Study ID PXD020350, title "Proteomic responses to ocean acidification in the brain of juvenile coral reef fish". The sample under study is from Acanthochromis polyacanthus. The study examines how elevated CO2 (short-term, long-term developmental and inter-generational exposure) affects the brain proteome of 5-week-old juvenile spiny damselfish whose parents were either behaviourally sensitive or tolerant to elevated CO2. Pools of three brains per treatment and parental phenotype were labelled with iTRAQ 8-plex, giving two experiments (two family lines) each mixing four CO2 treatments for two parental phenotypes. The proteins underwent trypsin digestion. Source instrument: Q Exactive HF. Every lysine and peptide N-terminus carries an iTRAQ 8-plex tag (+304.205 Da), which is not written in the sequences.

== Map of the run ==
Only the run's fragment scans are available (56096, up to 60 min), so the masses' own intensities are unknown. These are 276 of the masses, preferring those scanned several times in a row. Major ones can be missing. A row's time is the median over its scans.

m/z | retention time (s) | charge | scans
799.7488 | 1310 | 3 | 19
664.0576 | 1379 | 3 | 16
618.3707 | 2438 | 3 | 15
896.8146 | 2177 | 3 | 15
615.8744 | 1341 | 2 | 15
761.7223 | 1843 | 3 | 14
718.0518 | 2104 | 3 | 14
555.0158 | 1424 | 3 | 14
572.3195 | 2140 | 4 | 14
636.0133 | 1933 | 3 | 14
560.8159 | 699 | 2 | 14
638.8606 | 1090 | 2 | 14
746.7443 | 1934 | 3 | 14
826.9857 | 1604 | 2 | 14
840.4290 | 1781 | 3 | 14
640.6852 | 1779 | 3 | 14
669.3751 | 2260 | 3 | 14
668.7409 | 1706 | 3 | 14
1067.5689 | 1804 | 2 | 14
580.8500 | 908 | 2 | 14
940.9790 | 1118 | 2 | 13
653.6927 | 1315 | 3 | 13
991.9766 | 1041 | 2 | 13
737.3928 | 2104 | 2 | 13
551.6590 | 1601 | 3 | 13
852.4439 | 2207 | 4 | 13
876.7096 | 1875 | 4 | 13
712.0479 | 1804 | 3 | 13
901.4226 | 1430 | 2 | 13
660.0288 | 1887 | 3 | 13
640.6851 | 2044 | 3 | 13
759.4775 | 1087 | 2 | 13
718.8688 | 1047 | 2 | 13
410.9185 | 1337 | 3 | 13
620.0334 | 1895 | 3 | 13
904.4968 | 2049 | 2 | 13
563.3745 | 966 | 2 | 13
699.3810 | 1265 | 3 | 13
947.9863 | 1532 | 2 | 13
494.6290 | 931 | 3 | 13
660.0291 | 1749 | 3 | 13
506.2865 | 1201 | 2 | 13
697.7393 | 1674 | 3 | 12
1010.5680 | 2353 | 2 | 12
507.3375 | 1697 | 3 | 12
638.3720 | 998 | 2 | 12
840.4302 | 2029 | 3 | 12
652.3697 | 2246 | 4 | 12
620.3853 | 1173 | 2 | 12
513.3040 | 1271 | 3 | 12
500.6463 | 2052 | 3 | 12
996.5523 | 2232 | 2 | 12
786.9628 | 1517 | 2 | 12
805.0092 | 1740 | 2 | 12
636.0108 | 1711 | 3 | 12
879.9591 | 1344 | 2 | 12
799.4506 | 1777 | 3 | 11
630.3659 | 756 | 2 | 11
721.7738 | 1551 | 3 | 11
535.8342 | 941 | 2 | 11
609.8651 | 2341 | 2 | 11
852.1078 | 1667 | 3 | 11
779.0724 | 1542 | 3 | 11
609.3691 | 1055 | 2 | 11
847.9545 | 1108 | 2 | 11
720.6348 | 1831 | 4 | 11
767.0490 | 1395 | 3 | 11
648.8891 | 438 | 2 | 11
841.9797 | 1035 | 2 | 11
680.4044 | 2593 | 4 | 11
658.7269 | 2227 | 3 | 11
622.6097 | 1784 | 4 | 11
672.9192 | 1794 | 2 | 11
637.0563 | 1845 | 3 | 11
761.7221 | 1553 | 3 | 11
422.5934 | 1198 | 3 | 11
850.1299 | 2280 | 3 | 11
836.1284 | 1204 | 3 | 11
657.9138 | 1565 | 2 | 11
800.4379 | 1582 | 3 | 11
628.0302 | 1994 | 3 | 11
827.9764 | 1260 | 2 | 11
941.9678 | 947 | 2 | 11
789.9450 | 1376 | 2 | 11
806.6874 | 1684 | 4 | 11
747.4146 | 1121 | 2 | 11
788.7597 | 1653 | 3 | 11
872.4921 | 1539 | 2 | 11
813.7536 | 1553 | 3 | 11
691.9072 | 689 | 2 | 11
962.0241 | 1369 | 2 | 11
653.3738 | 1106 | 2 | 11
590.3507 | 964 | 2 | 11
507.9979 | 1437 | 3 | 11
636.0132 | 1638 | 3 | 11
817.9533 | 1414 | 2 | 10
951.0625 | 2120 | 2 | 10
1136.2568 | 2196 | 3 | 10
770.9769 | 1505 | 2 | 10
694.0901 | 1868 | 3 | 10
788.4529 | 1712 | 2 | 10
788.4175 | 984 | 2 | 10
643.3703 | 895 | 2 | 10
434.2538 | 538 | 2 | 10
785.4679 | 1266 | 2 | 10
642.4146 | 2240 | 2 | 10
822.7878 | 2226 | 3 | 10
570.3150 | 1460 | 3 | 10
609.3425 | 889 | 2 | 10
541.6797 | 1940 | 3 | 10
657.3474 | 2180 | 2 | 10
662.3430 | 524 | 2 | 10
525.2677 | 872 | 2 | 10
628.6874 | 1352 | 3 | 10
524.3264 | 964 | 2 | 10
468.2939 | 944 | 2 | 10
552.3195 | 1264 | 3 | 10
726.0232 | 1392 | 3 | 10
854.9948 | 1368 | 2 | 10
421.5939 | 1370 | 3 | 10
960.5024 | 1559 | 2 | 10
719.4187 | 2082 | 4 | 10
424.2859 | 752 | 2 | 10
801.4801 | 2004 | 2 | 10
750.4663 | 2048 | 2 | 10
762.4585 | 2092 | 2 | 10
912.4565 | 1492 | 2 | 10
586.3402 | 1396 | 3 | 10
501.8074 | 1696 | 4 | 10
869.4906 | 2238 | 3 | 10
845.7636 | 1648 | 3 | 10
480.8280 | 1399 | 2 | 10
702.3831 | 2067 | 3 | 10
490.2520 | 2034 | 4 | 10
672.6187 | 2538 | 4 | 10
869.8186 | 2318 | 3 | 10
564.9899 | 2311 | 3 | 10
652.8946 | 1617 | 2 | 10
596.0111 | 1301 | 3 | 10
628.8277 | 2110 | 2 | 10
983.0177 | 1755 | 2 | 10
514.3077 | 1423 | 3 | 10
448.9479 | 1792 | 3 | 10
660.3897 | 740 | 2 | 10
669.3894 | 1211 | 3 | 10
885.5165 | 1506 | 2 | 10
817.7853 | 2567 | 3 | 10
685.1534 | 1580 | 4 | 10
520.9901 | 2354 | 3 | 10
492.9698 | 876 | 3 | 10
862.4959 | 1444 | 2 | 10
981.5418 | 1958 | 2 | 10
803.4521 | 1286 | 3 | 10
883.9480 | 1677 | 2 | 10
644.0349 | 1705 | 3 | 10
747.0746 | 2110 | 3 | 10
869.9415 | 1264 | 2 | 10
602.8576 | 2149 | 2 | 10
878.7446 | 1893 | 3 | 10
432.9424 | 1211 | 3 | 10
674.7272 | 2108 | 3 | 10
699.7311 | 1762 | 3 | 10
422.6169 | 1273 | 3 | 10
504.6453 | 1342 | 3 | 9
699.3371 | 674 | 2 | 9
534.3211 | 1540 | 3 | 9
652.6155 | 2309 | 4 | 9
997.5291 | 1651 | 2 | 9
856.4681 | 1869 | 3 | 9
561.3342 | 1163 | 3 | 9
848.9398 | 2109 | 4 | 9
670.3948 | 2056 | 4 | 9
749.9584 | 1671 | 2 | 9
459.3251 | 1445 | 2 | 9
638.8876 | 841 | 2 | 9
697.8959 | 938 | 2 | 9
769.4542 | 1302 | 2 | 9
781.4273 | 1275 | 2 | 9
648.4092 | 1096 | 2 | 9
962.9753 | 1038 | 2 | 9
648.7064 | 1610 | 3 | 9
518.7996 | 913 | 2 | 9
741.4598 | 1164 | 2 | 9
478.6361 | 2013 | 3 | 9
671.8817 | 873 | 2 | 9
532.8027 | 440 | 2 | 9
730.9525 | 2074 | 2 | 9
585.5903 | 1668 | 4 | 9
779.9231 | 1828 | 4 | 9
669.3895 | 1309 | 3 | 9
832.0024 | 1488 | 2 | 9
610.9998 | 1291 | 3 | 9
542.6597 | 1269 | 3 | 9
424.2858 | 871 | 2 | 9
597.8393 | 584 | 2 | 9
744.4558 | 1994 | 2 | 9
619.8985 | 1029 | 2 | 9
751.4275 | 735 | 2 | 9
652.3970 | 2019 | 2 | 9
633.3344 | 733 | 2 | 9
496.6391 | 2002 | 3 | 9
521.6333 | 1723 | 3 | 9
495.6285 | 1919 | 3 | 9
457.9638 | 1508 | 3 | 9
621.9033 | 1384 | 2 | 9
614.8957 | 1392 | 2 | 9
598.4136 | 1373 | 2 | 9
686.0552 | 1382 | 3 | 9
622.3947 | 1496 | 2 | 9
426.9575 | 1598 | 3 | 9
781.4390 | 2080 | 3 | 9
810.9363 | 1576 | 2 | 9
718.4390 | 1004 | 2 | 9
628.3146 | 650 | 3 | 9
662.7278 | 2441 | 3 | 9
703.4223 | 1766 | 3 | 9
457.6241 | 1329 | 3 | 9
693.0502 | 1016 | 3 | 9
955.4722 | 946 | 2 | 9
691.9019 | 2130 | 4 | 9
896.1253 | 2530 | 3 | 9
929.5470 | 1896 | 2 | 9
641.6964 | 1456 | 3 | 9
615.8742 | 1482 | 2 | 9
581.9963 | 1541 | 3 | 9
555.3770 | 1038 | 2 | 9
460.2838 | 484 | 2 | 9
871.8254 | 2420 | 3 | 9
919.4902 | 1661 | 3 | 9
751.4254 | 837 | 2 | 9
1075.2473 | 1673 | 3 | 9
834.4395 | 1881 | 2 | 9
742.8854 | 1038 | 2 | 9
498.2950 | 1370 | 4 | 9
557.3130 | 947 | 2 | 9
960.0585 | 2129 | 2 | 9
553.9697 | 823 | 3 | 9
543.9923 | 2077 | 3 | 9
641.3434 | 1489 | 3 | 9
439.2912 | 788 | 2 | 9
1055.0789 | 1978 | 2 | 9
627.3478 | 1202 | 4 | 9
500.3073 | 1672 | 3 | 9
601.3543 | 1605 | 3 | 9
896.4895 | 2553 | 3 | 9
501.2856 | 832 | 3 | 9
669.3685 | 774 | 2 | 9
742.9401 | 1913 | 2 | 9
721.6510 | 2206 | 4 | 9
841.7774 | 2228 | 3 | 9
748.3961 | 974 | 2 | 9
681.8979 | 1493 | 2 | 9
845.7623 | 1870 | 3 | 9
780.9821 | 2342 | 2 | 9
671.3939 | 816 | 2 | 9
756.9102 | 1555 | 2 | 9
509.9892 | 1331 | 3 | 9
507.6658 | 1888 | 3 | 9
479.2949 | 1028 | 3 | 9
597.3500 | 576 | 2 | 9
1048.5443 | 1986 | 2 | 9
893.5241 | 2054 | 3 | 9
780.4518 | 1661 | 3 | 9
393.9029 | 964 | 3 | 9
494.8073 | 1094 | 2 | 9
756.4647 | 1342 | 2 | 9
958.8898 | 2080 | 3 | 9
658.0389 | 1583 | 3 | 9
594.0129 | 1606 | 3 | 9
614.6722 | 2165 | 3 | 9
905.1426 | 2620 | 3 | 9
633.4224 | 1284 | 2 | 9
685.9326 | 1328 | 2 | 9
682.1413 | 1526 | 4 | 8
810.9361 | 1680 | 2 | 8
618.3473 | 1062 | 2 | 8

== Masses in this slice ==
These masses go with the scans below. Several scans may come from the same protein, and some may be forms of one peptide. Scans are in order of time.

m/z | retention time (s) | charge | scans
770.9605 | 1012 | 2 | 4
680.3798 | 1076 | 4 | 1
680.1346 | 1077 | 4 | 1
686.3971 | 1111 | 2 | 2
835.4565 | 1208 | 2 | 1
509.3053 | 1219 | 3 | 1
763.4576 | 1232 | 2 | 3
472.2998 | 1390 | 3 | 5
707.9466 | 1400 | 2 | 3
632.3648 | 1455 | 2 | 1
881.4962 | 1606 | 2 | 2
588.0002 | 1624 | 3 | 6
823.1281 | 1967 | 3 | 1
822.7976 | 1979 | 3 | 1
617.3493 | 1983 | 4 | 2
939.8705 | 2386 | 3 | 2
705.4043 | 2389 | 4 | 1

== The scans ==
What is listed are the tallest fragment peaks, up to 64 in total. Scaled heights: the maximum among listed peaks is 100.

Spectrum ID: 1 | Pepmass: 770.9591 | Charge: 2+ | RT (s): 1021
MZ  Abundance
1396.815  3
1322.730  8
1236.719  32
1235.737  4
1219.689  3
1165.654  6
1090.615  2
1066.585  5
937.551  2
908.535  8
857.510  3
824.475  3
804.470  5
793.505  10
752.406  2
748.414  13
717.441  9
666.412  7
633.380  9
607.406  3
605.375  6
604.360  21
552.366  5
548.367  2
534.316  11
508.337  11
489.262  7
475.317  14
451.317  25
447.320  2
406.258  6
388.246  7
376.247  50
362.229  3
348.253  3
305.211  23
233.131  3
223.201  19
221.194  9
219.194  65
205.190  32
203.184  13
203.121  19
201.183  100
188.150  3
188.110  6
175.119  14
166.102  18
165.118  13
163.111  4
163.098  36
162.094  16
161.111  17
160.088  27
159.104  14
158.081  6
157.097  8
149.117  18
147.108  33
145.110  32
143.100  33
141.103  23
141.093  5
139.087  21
Rank 1: AVELSANTK, probability 0.99
Protein: Transketolase (A0A3Q1FBG6)
Assigned peaks:
y1	451.317
y2	552.366
y3	666.412
y5	824.475
y6	937.551
y7	1066.585
y8	1165.654
b1	376.247
b2	475.317
b3	604.360
b4	717.441
b5	804.470
b8	1090.615
b6-H2O	857.510
a1	348.253
a2	447.320
whole tag	305.211

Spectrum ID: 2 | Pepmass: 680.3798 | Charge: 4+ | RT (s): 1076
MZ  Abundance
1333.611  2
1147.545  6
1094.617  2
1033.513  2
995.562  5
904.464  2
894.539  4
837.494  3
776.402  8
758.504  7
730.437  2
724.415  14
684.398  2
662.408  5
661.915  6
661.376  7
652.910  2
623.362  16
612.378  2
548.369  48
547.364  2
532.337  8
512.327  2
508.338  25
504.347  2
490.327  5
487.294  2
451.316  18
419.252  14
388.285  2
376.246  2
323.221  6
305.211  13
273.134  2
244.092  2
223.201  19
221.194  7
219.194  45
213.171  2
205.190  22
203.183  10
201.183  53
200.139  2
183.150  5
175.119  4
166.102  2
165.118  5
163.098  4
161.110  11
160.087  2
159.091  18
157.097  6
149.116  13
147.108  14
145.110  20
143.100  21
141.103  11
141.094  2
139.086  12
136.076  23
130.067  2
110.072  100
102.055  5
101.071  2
Rank 1: NIEDQENWHGKPIPK isolated at M+1, probability 0.90; alternatively NIEDQEN[Deamidated]WHGKPIPK, probability 0.10
Either deamidation, or the instrument picked a heavier isotope.
Protein: Transketolase (A0A3Q1FBG6)
Assigned peaks (best match):
y1	451.316
y2	548.369
y4	758.504
b1	419.252
b2	532.337
b3	661.376
b4	776.402
b5	904.464
b6	1033.513
b7	1147.545
b8	1333.611
a2	504.347
Q immonium	101.071
E immonium	102.055
H immonium	110.072
W immonium	159.091
whole tag	305.211

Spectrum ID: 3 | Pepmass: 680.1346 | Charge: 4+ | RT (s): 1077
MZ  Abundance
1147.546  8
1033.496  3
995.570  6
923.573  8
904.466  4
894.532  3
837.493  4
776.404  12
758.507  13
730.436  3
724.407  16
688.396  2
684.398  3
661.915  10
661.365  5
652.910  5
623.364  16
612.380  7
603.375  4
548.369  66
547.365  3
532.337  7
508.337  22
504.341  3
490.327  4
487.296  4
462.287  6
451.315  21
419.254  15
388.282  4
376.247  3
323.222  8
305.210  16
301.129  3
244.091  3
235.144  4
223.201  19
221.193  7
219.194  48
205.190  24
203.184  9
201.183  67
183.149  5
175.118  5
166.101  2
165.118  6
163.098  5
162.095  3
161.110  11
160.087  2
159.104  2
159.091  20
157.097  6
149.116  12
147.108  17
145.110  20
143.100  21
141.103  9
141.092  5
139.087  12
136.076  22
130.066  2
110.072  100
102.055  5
Rank 1: NIEDQENWHGKPIPK, probability 0.99
Protein: Transketolase (A0A3Q1FBG6)
Assigned peaks:
y1	451.315
y2	548.369
y4	758.507
b1	419.254
b2	532.337
b4	776.404
b5	904.466
b6	1033.496
b7	1147.546
a2	504.341
E immonium	102.055
H immonium	110.072
W immonium	159.091
whole tag	305.210

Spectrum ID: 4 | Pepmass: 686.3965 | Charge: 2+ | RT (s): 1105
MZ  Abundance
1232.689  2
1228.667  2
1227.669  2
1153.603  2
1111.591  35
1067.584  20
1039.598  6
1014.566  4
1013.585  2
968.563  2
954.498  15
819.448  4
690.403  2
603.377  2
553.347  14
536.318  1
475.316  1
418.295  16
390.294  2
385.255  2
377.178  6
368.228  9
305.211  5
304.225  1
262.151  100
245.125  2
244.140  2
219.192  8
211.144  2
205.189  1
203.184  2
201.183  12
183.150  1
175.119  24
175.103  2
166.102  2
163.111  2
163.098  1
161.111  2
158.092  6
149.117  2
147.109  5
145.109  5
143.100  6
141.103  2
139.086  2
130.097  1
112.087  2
Rank 1: LGQSEPAPLR, probability 0.99
Protein: Transketolase (A0A3Q1FBG6)
Assigned peaks:
y1	175.119
y3	385.255
y5	553.347
y9	954.498
b1	418.295
b2	475.316
b3	603.377
b4	690.403
b5	819.448
y1-NH3	158.092
y3-NH3	368.228
y5-NH3	536.318
R-NH3 immonium	112.087
whole tag	305.211

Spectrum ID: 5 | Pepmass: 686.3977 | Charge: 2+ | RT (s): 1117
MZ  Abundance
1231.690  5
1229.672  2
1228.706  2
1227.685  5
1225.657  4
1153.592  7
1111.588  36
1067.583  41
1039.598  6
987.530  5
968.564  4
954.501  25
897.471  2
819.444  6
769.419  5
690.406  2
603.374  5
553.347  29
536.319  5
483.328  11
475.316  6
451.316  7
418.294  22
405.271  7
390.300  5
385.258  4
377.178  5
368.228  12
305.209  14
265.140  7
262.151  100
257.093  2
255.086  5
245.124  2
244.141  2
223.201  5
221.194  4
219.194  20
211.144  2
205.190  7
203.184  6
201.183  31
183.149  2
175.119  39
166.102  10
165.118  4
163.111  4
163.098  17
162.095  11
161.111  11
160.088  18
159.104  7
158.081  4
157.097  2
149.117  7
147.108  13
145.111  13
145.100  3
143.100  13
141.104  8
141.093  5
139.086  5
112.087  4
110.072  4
Same precursor as scan 4 and at about the same time. Shared peaks include scan 4's b2, b3, b4, b5, y1, y3, y5 and y9.
Rank 1: LGQSEPAPLR, probability 0.99
Protein: Transketolase (A0A3Q1FBG6)
Assigned peaks:
y1	175.119
y3	385.258
y5	553.347
y7	769.419
y8	897.471
y9	954.501
b1	418.294
b2	475.316
b3	603.374
b4	690.406
b5	819.444
b7	987.530
y3-NH3	368.228
y5-NH3	536.319
b8-NH3	1067.583
a1	390.300
R-NH3 immonium	112.087
whole tag	305.209

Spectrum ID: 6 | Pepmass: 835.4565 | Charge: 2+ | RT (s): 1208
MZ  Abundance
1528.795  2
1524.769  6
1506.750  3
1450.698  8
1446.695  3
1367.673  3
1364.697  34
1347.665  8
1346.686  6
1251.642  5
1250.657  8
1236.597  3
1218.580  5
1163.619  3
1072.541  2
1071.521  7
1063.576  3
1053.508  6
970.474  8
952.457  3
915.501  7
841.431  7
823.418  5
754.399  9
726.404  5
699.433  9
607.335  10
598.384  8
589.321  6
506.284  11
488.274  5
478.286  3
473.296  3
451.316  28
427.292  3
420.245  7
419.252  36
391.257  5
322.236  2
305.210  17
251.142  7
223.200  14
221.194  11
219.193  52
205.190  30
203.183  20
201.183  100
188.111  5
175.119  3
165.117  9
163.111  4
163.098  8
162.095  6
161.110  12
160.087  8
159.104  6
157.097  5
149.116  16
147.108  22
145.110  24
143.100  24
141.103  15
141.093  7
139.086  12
Rank 1: NSTFSETFK isolated at M+1, probability 0.99
Protein: Transketolase (A0A3Q1FBG6)
Assigned peaks:
y1	451.316
y2	598.384
y3	699.433
y5	915.501
y7	1163.619
y8	1250.657
b1	419.252
b2	506.284
b3	607.335
b4	754.399
b5	841.431
b6	970.474
b7	1071.521
b8	1218.580
b2-H2O	488.274
b3-H2O	589.321
b5-H2O	823.418
b6-H2O	952.457
b7-H2O	1053.508
a1	391.257
a2	478.286
a4	726.404
whole tag	305.210

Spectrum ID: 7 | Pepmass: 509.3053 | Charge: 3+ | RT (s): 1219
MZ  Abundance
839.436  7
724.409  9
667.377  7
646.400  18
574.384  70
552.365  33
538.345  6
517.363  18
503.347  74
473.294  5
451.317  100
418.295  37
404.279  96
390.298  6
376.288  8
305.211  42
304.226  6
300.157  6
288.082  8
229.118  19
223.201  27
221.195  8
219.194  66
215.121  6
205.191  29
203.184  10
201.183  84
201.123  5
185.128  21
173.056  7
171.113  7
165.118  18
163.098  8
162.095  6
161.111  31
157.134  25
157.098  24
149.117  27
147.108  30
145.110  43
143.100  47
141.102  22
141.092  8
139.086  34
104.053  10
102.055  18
Rank 1: VVALDGDTK, probability 0.99
Protein: Transketolase (A0A3Q1FBG6)
Assigned peaks:
y1	451.317
y2	552.365
y4	724.409
y5	839.436
b1	404.279
b2	503.347
b3	574.384
a1	376.288
int(DGD)	288.082
whole tag	305.211

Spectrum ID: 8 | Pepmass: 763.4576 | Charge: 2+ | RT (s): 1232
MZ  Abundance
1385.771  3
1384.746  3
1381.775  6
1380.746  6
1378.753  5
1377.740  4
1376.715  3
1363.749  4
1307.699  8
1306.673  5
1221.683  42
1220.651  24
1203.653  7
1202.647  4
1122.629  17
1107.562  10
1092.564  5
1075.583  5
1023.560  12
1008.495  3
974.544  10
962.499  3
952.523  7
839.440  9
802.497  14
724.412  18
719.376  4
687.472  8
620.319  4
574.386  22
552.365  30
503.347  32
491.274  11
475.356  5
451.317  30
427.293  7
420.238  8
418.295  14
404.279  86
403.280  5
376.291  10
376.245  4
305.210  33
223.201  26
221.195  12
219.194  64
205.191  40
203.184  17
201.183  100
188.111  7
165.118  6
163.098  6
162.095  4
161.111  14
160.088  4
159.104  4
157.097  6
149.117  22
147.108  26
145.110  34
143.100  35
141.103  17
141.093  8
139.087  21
Same neutral mass as scan 7, at another charge and at about the same time. Recurring here: that scan's b1, b2, b3, y1, y2, y4 and y5.
Rank 1: VVALDGDTK, probability 0.99
Protein: Transketolase (A0A3Q1FBG6)
Assigned peaks:
y1	451.317
y2	552.365
y4	724.412
y5	839.440
y6	952.523
y7	1023.560
y8	1122.629
b1	404.279
b2	503.347
b3	574.386
b4	687.472
b5	802.497
b7	974.544
b8	1075.583
a2	475.356
whole tag	305.210

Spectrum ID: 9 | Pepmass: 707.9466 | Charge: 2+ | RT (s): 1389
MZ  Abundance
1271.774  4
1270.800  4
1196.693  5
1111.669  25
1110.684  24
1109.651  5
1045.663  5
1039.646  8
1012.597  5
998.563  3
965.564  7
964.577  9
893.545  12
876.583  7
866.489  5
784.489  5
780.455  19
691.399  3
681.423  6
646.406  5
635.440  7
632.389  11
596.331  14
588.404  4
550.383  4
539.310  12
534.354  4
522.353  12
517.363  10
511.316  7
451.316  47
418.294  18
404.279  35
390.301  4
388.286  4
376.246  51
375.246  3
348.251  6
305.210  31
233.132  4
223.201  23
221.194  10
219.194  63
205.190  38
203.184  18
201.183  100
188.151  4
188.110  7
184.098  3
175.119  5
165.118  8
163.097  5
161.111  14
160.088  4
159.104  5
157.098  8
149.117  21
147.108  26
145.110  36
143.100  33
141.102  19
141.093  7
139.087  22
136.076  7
Rank 1: AYGLALAK, probability 0.99
Protein: Transketolase (A0A3Q1FBG6)
Assigned peaks:
y1	451.316
y2	522.353
y3	635.440
y6	876.583
y7	1039.646
b1	376.246
b2	539.310
b3	596.331
b5	780.455
b6	893.545
b7	964.577
b4-H2O	691.399
a1	348.251
a2	511.316
Y immonium	136.076
whole tag	305.210
Looks chimeric with: VIDYAVK, 2+, precursor 708.44. Ions: b2 517.363, y2 550.383, b3 632.389, y4 784.489, b5 866.489, b6 965.564, y6 1012.597

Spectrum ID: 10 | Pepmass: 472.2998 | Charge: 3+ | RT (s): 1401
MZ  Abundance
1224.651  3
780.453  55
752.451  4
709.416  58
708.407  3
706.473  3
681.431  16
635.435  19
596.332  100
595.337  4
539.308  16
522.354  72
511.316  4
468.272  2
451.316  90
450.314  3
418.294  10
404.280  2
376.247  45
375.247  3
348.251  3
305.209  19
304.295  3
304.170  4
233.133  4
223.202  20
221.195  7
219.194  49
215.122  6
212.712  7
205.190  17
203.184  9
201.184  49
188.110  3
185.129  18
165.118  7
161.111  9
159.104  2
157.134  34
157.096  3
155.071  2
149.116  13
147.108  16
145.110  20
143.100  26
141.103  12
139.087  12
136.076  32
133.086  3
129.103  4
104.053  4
Same neutral mass as scan 9, at another charge and at about the same time. Shared peaks include that scan's b1, b2, b3, b5, y1, y2 and y3.
Rank 1: AYGLALAK, probability 0.99
Protein: Transketolase (A0A3Q1FBG6)
Assigned peaks:
y1	451.316
y2	522.354
y3	635.435
y4	706.473
b1	376.247
b2	539.308
b3	596.332
b4	709.416
b5	780.453
a1	348.251
a2	511.316
int(LA-CO)	157.134
int(LA)	185.129
Y immonium	136.076
whole tag	305.209

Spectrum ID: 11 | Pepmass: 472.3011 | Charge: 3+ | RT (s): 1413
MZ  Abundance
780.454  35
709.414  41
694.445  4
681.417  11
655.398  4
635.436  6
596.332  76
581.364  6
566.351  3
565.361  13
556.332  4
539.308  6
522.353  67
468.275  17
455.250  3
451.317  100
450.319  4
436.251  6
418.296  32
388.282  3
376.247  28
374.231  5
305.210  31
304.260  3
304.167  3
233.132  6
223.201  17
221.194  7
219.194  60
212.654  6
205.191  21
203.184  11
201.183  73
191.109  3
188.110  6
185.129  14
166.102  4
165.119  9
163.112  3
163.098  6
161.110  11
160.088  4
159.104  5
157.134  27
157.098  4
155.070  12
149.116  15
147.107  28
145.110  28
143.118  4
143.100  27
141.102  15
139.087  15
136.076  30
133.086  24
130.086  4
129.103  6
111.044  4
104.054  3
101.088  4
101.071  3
The same neutral mass as scan 9, at another charge and at about the same time. Shared peaks include scan 9's b1, b2, b3, b5, y1, y2 and y3.
Rank 1: AYGLALAK, probability 0.99
Protein: Transketolase (A0A3Q1FBG6)
Assigned peaks:
y1	451.317
y2	522.353
y3	635.436
b1	376.247
b2	539.308
b3	596.332
b4	709.414
b5	780.454
a4	681.417
Y immonium	136.076
whole tag	305.210

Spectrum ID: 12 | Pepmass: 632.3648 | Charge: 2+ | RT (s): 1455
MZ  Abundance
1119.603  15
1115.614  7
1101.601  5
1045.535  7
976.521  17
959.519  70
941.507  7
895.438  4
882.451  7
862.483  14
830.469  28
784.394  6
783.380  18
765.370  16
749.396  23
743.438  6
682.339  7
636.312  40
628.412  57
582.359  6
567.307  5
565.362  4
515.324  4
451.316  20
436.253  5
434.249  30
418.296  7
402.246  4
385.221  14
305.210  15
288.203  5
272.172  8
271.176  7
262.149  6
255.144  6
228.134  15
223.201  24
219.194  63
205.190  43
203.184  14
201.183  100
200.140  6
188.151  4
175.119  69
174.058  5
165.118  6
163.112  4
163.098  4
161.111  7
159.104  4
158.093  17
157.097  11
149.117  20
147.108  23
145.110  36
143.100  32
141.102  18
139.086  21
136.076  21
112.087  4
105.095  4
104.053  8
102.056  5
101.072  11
Rank 1: ESDLLNLR, probability 0.99
Protein: Transketolase (A0A3Q1FBG6)
Assigned peaks:
y1	175.119
y2	288.203
y3	402.246
y4	515.324
y5	628.412
y6	743.438
y7	830.469
b1	434.249
b3	636.312
b4	749.396
b5	862.483
b6	976.521
y1-NH3	158.093
y2-NH3	271.176
y3-NH3	385.221
E immonium	102.056
R-NH3 immonium	112.087
whole tag	305.210

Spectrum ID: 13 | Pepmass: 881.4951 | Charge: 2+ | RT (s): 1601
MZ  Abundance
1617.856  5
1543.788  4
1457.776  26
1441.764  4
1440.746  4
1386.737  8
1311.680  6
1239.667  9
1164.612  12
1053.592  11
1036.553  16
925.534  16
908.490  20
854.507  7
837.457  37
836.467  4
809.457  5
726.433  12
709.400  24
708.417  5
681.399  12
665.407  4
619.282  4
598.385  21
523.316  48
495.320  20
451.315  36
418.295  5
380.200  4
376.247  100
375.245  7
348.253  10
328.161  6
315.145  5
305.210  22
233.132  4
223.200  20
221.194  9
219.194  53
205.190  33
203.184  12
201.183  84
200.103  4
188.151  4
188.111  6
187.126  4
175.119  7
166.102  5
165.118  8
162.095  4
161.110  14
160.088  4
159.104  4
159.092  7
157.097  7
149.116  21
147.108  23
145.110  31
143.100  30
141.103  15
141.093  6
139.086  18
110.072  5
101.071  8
Rank 1: AFWQAQQFK, probability 0.99
Protein: Transketolase (A0A3Q1FBG6)
Assigned peaks:
y1	451.315
y2	598.385
y3	726.433
y4	854.507
y5	925.534
y6	1053.592
y7	1239.667
y8	1386.737
b1	376.247
b2	523.316
b3	709.400
b4	837.457
b5	908.490
b6	1036.553
b7	1164.612
b8	1311.680
a1	348.253
a2	495.320
a3	681.399
a4	809.457
int(QA)	200.103
int(WQ)	315.145
int(QAQ)	328.161
Q immonium	101.071
W immonium	159.092
whole tag	305.210

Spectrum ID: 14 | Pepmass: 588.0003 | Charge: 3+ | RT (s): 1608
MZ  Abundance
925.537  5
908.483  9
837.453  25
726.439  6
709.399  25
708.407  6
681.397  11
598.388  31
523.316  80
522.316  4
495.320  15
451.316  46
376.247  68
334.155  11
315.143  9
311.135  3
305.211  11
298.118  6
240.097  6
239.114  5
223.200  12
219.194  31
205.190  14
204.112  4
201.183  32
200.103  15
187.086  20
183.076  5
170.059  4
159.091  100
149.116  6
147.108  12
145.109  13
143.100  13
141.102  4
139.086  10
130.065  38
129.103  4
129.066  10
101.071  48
Same neutral mass as scan 13, in a different charge state and at about the same time. Recurring here: that scan's b2, b3, b4, b5, y1, y2, y3 and y5.
Rank 1: AFWQAQQFK, probability 0.99
Protein: Transketolase (A0A3Q1FBG6)
Assigned peaks:
y1	451.316
y2	598.388
y3	726.439
y5	925.537
b1	376.247
b2	523.316
b3	709.399
b4	837.453
b5	908.483
a2	495.320
a3	681.397
int(QA)	200.103
int(WQ)	315.143
int(FW)	334.155
Q immonium	101.071
W immonium	159.091
whole tag	305.211

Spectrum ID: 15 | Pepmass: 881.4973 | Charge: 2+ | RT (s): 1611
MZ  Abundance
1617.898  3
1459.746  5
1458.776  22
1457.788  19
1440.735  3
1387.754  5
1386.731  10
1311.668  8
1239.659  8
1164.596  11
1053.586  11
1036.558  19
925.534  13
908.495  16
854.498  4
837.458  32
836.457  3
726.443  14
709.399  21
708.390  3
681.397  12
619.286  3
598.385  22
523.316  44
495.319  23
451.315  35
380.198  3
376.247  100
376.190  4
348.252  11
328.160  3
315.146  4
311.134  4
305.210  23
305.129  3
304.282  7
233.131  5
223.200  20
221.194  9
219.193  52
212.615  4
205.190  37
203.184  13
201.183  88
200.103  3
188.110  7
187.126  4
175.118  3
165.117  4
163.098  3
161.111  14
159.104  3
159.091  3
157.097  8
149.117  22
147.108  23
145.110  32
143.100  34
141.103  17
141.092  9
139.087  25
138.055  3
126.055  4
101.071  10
Same neutral mass as scan 14, in a different charge state and at about the same time. Recurring here: scan 14's b2, b3, b4, b5, y1, y2, y3 and y5.
Rank 1: AFWQAQQFK, probability 0.99
Protein: Transketolase (A0A3Q1FBG6)
Assigned peaks:
y1	451.315
y2	598.385
y3	726.443
y4	854.498
y5	925.534
y6	1053.586
y7	1239.659
y8	1386.731
b1	376.247
b2	523.316
b3	709.399
b4	837.458
b5	908.495
b6	1036.558
b7	1164.596
b8	1311.668
a1	348.252
a2	495.319
a3	681.397
int(QA)	200.103
int(WQ)	315.146
int(QAQ)	328.160
Q immonium	101.071
W immonium	159.091
whole tag	305.210

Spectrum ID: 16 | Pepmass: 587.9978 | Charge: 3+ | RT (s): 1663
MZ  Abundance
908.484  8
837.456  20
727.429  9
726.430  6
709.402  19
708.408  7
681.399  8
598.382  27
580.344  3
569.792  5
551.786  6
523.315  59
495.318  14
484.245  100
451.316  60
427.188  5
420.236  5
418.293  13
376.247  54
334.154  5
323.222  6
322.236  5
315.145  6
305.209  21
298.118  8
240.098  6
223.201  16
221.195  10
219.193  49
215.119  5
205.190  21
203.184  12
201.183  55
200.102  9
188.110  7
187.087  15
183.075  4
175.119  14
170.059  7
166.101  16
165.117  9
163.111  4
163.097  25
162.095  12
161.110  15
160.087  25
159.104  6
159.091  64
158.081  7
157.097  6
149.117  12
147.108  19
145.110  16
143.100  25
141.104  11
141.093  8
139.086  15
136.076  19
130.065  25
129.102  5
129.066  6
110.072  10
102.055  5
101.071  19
The same neutral mass as scan 13, at another charge. The peaks in common include that scan's b1, b2, b3, b4, b5, y1, y2 and y3.
Rank 1: AFWQAQQFK, probability 0.99
Protein: Transketolase (A0A3Q1FBG6)
Assigned peaks:
y1	451.316
y2	598.382
y3	726.430
b1	376.247
b2	523.315
b3	709.402
b4	837.456
b5	908.484
a2	495.318
a3	681.399
Q immonium	101.071
W immonium	159.091
whole tag	305.209

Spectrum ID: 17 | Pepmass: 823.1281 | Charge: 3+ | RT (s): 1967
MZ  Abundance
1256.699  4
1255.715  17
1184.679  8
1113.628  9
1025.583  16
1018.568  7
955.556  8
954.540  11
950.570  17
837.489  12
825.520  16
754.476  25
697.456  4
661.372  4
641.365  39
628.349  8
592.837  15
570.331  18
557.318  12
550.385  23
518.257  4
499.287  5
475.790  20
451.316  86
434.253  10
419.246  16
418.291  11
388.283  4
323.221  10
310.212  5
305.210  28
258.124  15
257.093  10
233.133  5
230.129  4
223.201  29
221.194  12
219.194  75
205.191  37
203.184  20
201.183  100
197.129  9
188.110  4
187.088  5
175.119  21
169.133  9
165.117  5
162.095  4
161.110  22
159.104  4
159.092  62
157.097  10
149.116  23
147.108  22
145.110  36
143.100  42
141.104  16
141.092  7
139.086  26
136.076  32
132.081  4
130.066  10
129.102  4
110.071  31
Rank 1: GHAAPVLYAAWAEAGFVK isolated at M+1, probability 0.99
Protein: Transketolase (A0A3Q1FBG6)
Assigned peaks:
y1	451.316
y2	550.385
y3	697.456
y4	754.476
y5	825.520
y6	954.540
y7	1025.583
b2	499.287
b3	570.331
b4	641.365
b6	837.489
b6 2+	419.246
b7	950.570
b7 2+	475.790
b8	1113.628
b8 2+	557.318
b9	1184.679
b9 2+	592.837
b10	1255.715
b10 2+	628.349
int(PV-CO)	169.133
int(PV)	197.129
int(AW-CO)	230.129
int(AW)	258.124
int(PVL)	310.212
H immonium	110.071
Y immonium	136.076
W immonium	159.092
whole tag	305.210

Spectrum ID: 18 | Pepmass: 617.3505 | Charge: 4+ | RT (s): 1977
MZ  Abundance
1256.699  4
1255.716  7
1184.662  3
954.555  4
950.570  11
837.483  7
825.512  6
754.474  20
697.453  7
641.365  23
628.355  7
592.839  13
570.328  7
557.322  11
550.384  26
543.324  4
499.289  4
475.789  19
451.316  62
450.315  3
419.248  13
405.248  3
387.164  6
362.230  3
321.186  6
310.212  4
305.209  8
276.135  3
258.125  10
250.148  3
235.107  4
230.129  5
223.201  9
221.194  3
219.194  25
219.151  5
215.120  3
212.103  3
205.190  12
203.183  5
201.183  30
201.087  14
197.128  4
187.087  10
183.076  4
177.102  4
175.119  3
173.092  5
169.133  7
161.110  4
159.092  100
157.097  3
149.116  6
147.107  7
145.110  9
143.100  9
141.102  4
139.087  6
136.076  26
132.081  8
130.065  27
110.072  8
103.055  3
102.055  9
Rank 1: GHAAPVLYAAWAEAGFVK, probability 0.99
Protein: Transketolase (A0A3Q1FBG6)
Assigned peaks:
y1	451.316
y2	550.384
y3	697.453
y4	754.474
y5	825.512
y6	954.555
b1	362.230
b2	499.289
b2 2+	250.148
b3	570.328
b4	641.365
b4 2+	321.186
b6	837.483
b6 2+	419.248
b7	950.570
b7 2+	475.789
b8 2+	557.322
b9	1184.662
b9 2+	592.839
b10	1255.716
b10 2+	628.355
int(PV-CO)	169.133
int(AE-CO)	173.092
int(AE-H2O)	183.076
int(PV)	197.128
int(AE)	201.087
int(AW-CO)	230.129
int(YA)	235.107
int(AW)	258.125
int(AGF)	276.135
int(PVL)	310.212
int(WAE)	387.164
E immonium	102.055
H immonium	110.072
Y immonium	136.076
W immonium	159.092
whole tag	305.209

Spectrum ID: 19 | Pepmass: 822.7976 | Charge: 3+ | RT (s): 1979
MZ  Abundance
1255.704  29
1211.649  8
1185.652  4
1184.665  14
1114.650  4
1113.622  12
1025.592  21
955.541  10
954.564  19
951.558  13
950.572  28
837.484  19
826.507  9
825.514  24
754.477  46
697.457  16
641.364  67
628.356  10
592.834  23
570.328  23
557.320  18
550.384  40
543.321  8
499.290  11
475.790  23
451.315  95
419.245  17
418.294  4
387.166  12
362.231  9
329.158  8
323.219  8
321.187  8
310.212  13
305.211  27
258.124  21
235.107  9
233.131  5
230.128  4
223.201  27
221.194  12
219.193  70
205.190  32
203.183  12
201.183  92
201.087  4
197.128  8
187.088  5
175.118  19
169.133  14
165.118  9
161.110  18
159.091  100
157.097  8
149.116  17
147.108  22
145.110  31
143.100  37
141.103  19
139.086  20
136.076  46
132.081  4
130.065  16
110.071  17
Same neutral mass as scan 18, at another charge and at about the same time. Shared peaks include that scan's b10, b10 2+, y1, y2, y3, y4, y5 and y6.
Rank 1: GHAAPVLYAAWAEAGFVK, probability 0.99
Protein: Transketolase (A0A3Q1FBG6)
Assigned peaks:
y1	451.315
y2	550.384
y3	697.457
y4	754.477
y5	825.514
y6	954.564
y7	1025.592
y8	1211.649
b1	362.231
b2	499.290
b3	570.328
b4	641.364
b4 2+	321.187
b6	837.484
b6 2+	419.245
b7	950.572
b7 2+	475.790
b8	1113.622
b8 2+	557.320
b9	1184.665
b9 2+	592.834
b10	1255.704
b10 2+	628.356
int(PV-CO)	169.133
int(PV)	197.128
int(AE)	201.087
int(AW-CO)	230.128
int(YA)	235.107
int(AW)	258.124
int(PVL)	310.212
int(AAW)	329.158
int(WAE)	387.166
H immonium	110.071
Y immonium	136.076
W immonium	159.091
whole tag	305.211

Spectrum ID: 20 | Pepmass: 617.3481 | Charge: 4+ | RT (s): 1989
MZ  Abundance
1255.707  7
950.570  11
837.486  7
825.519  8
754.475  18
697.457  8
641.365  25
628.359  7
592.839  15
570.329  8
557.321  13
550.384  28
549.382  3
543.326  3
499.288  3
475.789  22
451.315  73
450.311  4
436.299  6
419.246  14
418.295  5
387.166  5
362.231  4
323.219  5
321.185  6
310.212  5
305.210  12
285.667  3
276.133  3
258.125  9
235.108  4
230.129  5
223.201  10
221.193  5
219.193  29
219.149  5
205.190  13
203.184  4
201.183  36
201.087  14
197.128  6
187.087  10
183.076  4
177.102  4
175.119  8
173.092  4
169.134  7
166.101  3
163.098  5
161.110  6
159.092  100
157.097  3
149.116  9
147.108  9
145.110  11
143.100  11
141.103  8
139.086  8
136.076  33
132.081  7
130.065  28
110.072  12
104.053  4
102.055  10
Same neutral mass as scan 19, in a different charge state and at about the same time. The peaks in common include that scan's b9 2+, b10, b10 2+, y1, y2, y3, y4 and y5.
Rank 1: GHAAPVLYAAWAEAGFVK, probability 0.99
Protein: Transketolase (A0A3Q1FBG6)
Assigned peaks:
y1	451.315
y2	550.384
y3	697.457
y4	754.475
y5	825.519
b1	362.231
b2	499.288
b3	570.329
b3 2+	285.667
b4	641.365
b4 2+	321.185
b6	837.486
b6 2+	419.246
b7	950.570
b7 2+	475.789
b8 2+	557.321
b9 2+	592.839
b10	1255.707
b10 2+	628.359
int(PV-CO)	169.134
int(AE-CO)	173.092
int(AE-H2O)	183.076
int(PV)	197.128
int(AE)	201.087
int(AW-CO)	230.129
int(YA)	235.108
int(AW)	258.125
int(AGF)	276.133
int(PVL)	310.212
int(WAE)	387.166
E immonium	102.055
H immonium	110.072
Y immonium	136.076
W immonium	159.092
whole tag	305.210

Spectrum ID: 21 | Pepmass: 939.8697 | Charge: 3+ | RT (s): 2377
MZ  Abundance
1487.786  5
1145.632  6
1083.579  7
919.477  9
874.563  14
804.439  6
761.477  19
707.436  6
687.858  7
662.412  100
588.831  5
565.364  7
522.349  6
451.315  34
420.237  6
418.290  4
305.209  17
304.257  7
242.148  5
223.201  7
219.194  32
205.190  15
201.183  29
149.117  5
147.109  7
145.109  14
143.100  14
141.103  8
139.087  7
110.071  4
Rank 1: DRLDDILNDLQSQILVPNK, probability 0.99
Protein: Transketolase (A0A3Q1FBG6)
Assigned peaks:
y1	451.315
y2	565.364
y3	662.412
y4	761.477
y5	874.563
b1	420.237
b4	804.439
b5	919.477
b7	1145.632
b9 2+	687.858
b10	1487.786
int(LQ)	242.148
whole tag	305.209

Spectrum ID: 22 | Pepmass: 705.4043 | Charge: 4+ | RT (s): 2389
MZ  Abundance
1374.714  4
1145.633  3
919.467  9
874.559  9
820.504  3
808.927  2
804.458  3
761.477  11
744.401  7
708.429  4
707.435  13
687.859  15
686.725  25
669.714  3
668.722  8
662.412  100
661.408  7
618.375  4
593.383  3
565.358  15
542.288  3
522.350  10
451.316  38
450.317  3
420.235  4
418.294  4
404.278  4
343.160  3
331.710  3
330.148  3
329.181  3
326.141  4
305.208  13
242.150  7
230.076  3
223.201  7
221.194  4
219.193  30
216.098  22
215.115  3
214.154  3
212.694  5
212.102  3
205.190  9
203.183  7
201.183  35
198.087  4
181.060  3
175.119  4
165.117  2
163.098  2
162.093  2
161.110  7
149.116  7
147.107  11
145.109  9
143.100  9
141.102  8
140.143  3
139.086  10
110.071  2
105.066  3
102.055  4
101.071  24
Rank 1: DRLDDILNDLQSQILVPNK isolated at M+1, probability 0.95
Protein: Transketolase (A0A3Q1FBG6)
Assigned peaks:
y1	451.316
y2	565.358
y3	662.412
y3 2+	331.710
y4	761.477
y5	874.559
b1	420.235
b4	804.458
b5	919.467
b7	1145.633
b9	1374.714
b9 2+	687.859
b10 2+	744.401
int(LQS)	329.181
int(LND)	343.160
Q immonium	101.071
whole tag	305.208

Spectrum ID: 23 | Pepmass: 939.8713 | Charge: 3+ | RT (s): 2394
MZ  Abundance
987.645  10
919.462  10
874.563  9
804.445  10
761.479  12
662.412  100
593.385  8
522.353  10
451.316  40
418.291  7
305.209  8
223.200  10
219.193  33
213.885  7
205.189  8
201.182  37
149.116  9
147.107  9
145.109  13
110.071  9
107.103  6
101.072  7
Same precursor as scan 21 and at about the same time. Recurring here: that scan's b4, y1, y3, y4 and y5.
Rank 1: DRLDDILNDLQSQILVPNK, probability 0.90
Protein: Transketolase (A0A3Q1FBG6)
Assigned peaks:
y1	451.316
y3	662.412
y4	761.479
y5	874.563
y6	987.645
b4	804.445
Q immonium	101.072
whole tag	305.209

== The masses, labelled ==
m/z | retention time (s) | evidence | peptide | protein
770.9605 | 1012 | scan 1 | AVELSANTK | Transketolase (A0A3Q1FBG6)
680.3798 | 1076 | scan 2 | NIEDQENWHGKPIPK isolated at M+1 | Transketolase (A0A3Q1FBG6)
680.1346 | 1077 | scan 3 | NIEDQENWHGKPIPK | Transketolase (A0A3Q1FBG6)
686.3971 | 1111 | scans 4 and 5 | LGQSEPAPLR | Transketolase (A0A3Q1FBG6)
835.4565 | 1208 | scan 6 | NSTFSETFK isolated at M+1 | Transketolase (A0A3Q1FBG6)
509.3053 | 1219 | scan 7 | VVALDGDTK | Transketolase (A0A3Q1FBG6)
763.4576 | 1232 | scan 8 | VVALDGDTK | Transketolase (A0A3Q1FBG6)
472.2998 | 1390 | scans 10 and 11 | AYGLALAK | Transketolase (A0A3Q1FBG6)
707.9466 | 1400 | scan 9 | AYGLALAK | Transketolase (A0A3Q1FBG6)
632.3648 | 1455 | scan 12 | ESDLLNLR | Transketolase (A0A3Q1FBG6)
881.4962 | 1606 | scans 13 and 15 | AFWQAQQFK | Transketolase (A0A3Q1FBG6)
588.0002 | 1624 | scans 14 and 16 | AFWQAQQFK | Transketolase (A0A3Q1FBG6)
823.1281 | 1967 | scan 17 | GHAAPVLYAAWAEAGFVK isolated at M+1 | Transketolase (A0A3Q1FBG6)
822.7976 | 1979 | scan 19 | GHAAPVLYAAWAEAGFVK | Transketolase (A0A3Q1FBG6)
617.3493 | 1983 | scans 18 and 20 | GHAAPVLYAAWAEAGFVK | Transketolase (A0A3Q1FBG6)
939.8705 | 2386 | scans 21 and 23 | DRLDDILNDLQSQILVPNK | Transketolase (A0A3Q1FBG6)
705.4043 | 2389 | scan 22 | DRLDDILNDLQSQILVPNK isolated at M+1 | Transketolase (A0A3Q1FBG6)

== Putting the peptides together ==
- Scans 1, 2, 3, 4, 5, 6, 7, 8, 9, 10, 11, 12, 13, 14, 15, 16, 17, 18, 19, 20, 21, 22 and 23: 10 peptides of Transketolase (A0A3Q1FBG6). These scans cover residues 76-101, 187-196, 227-235, 253-286, 324-331, 339-356 and 461-469 of its 626 residues.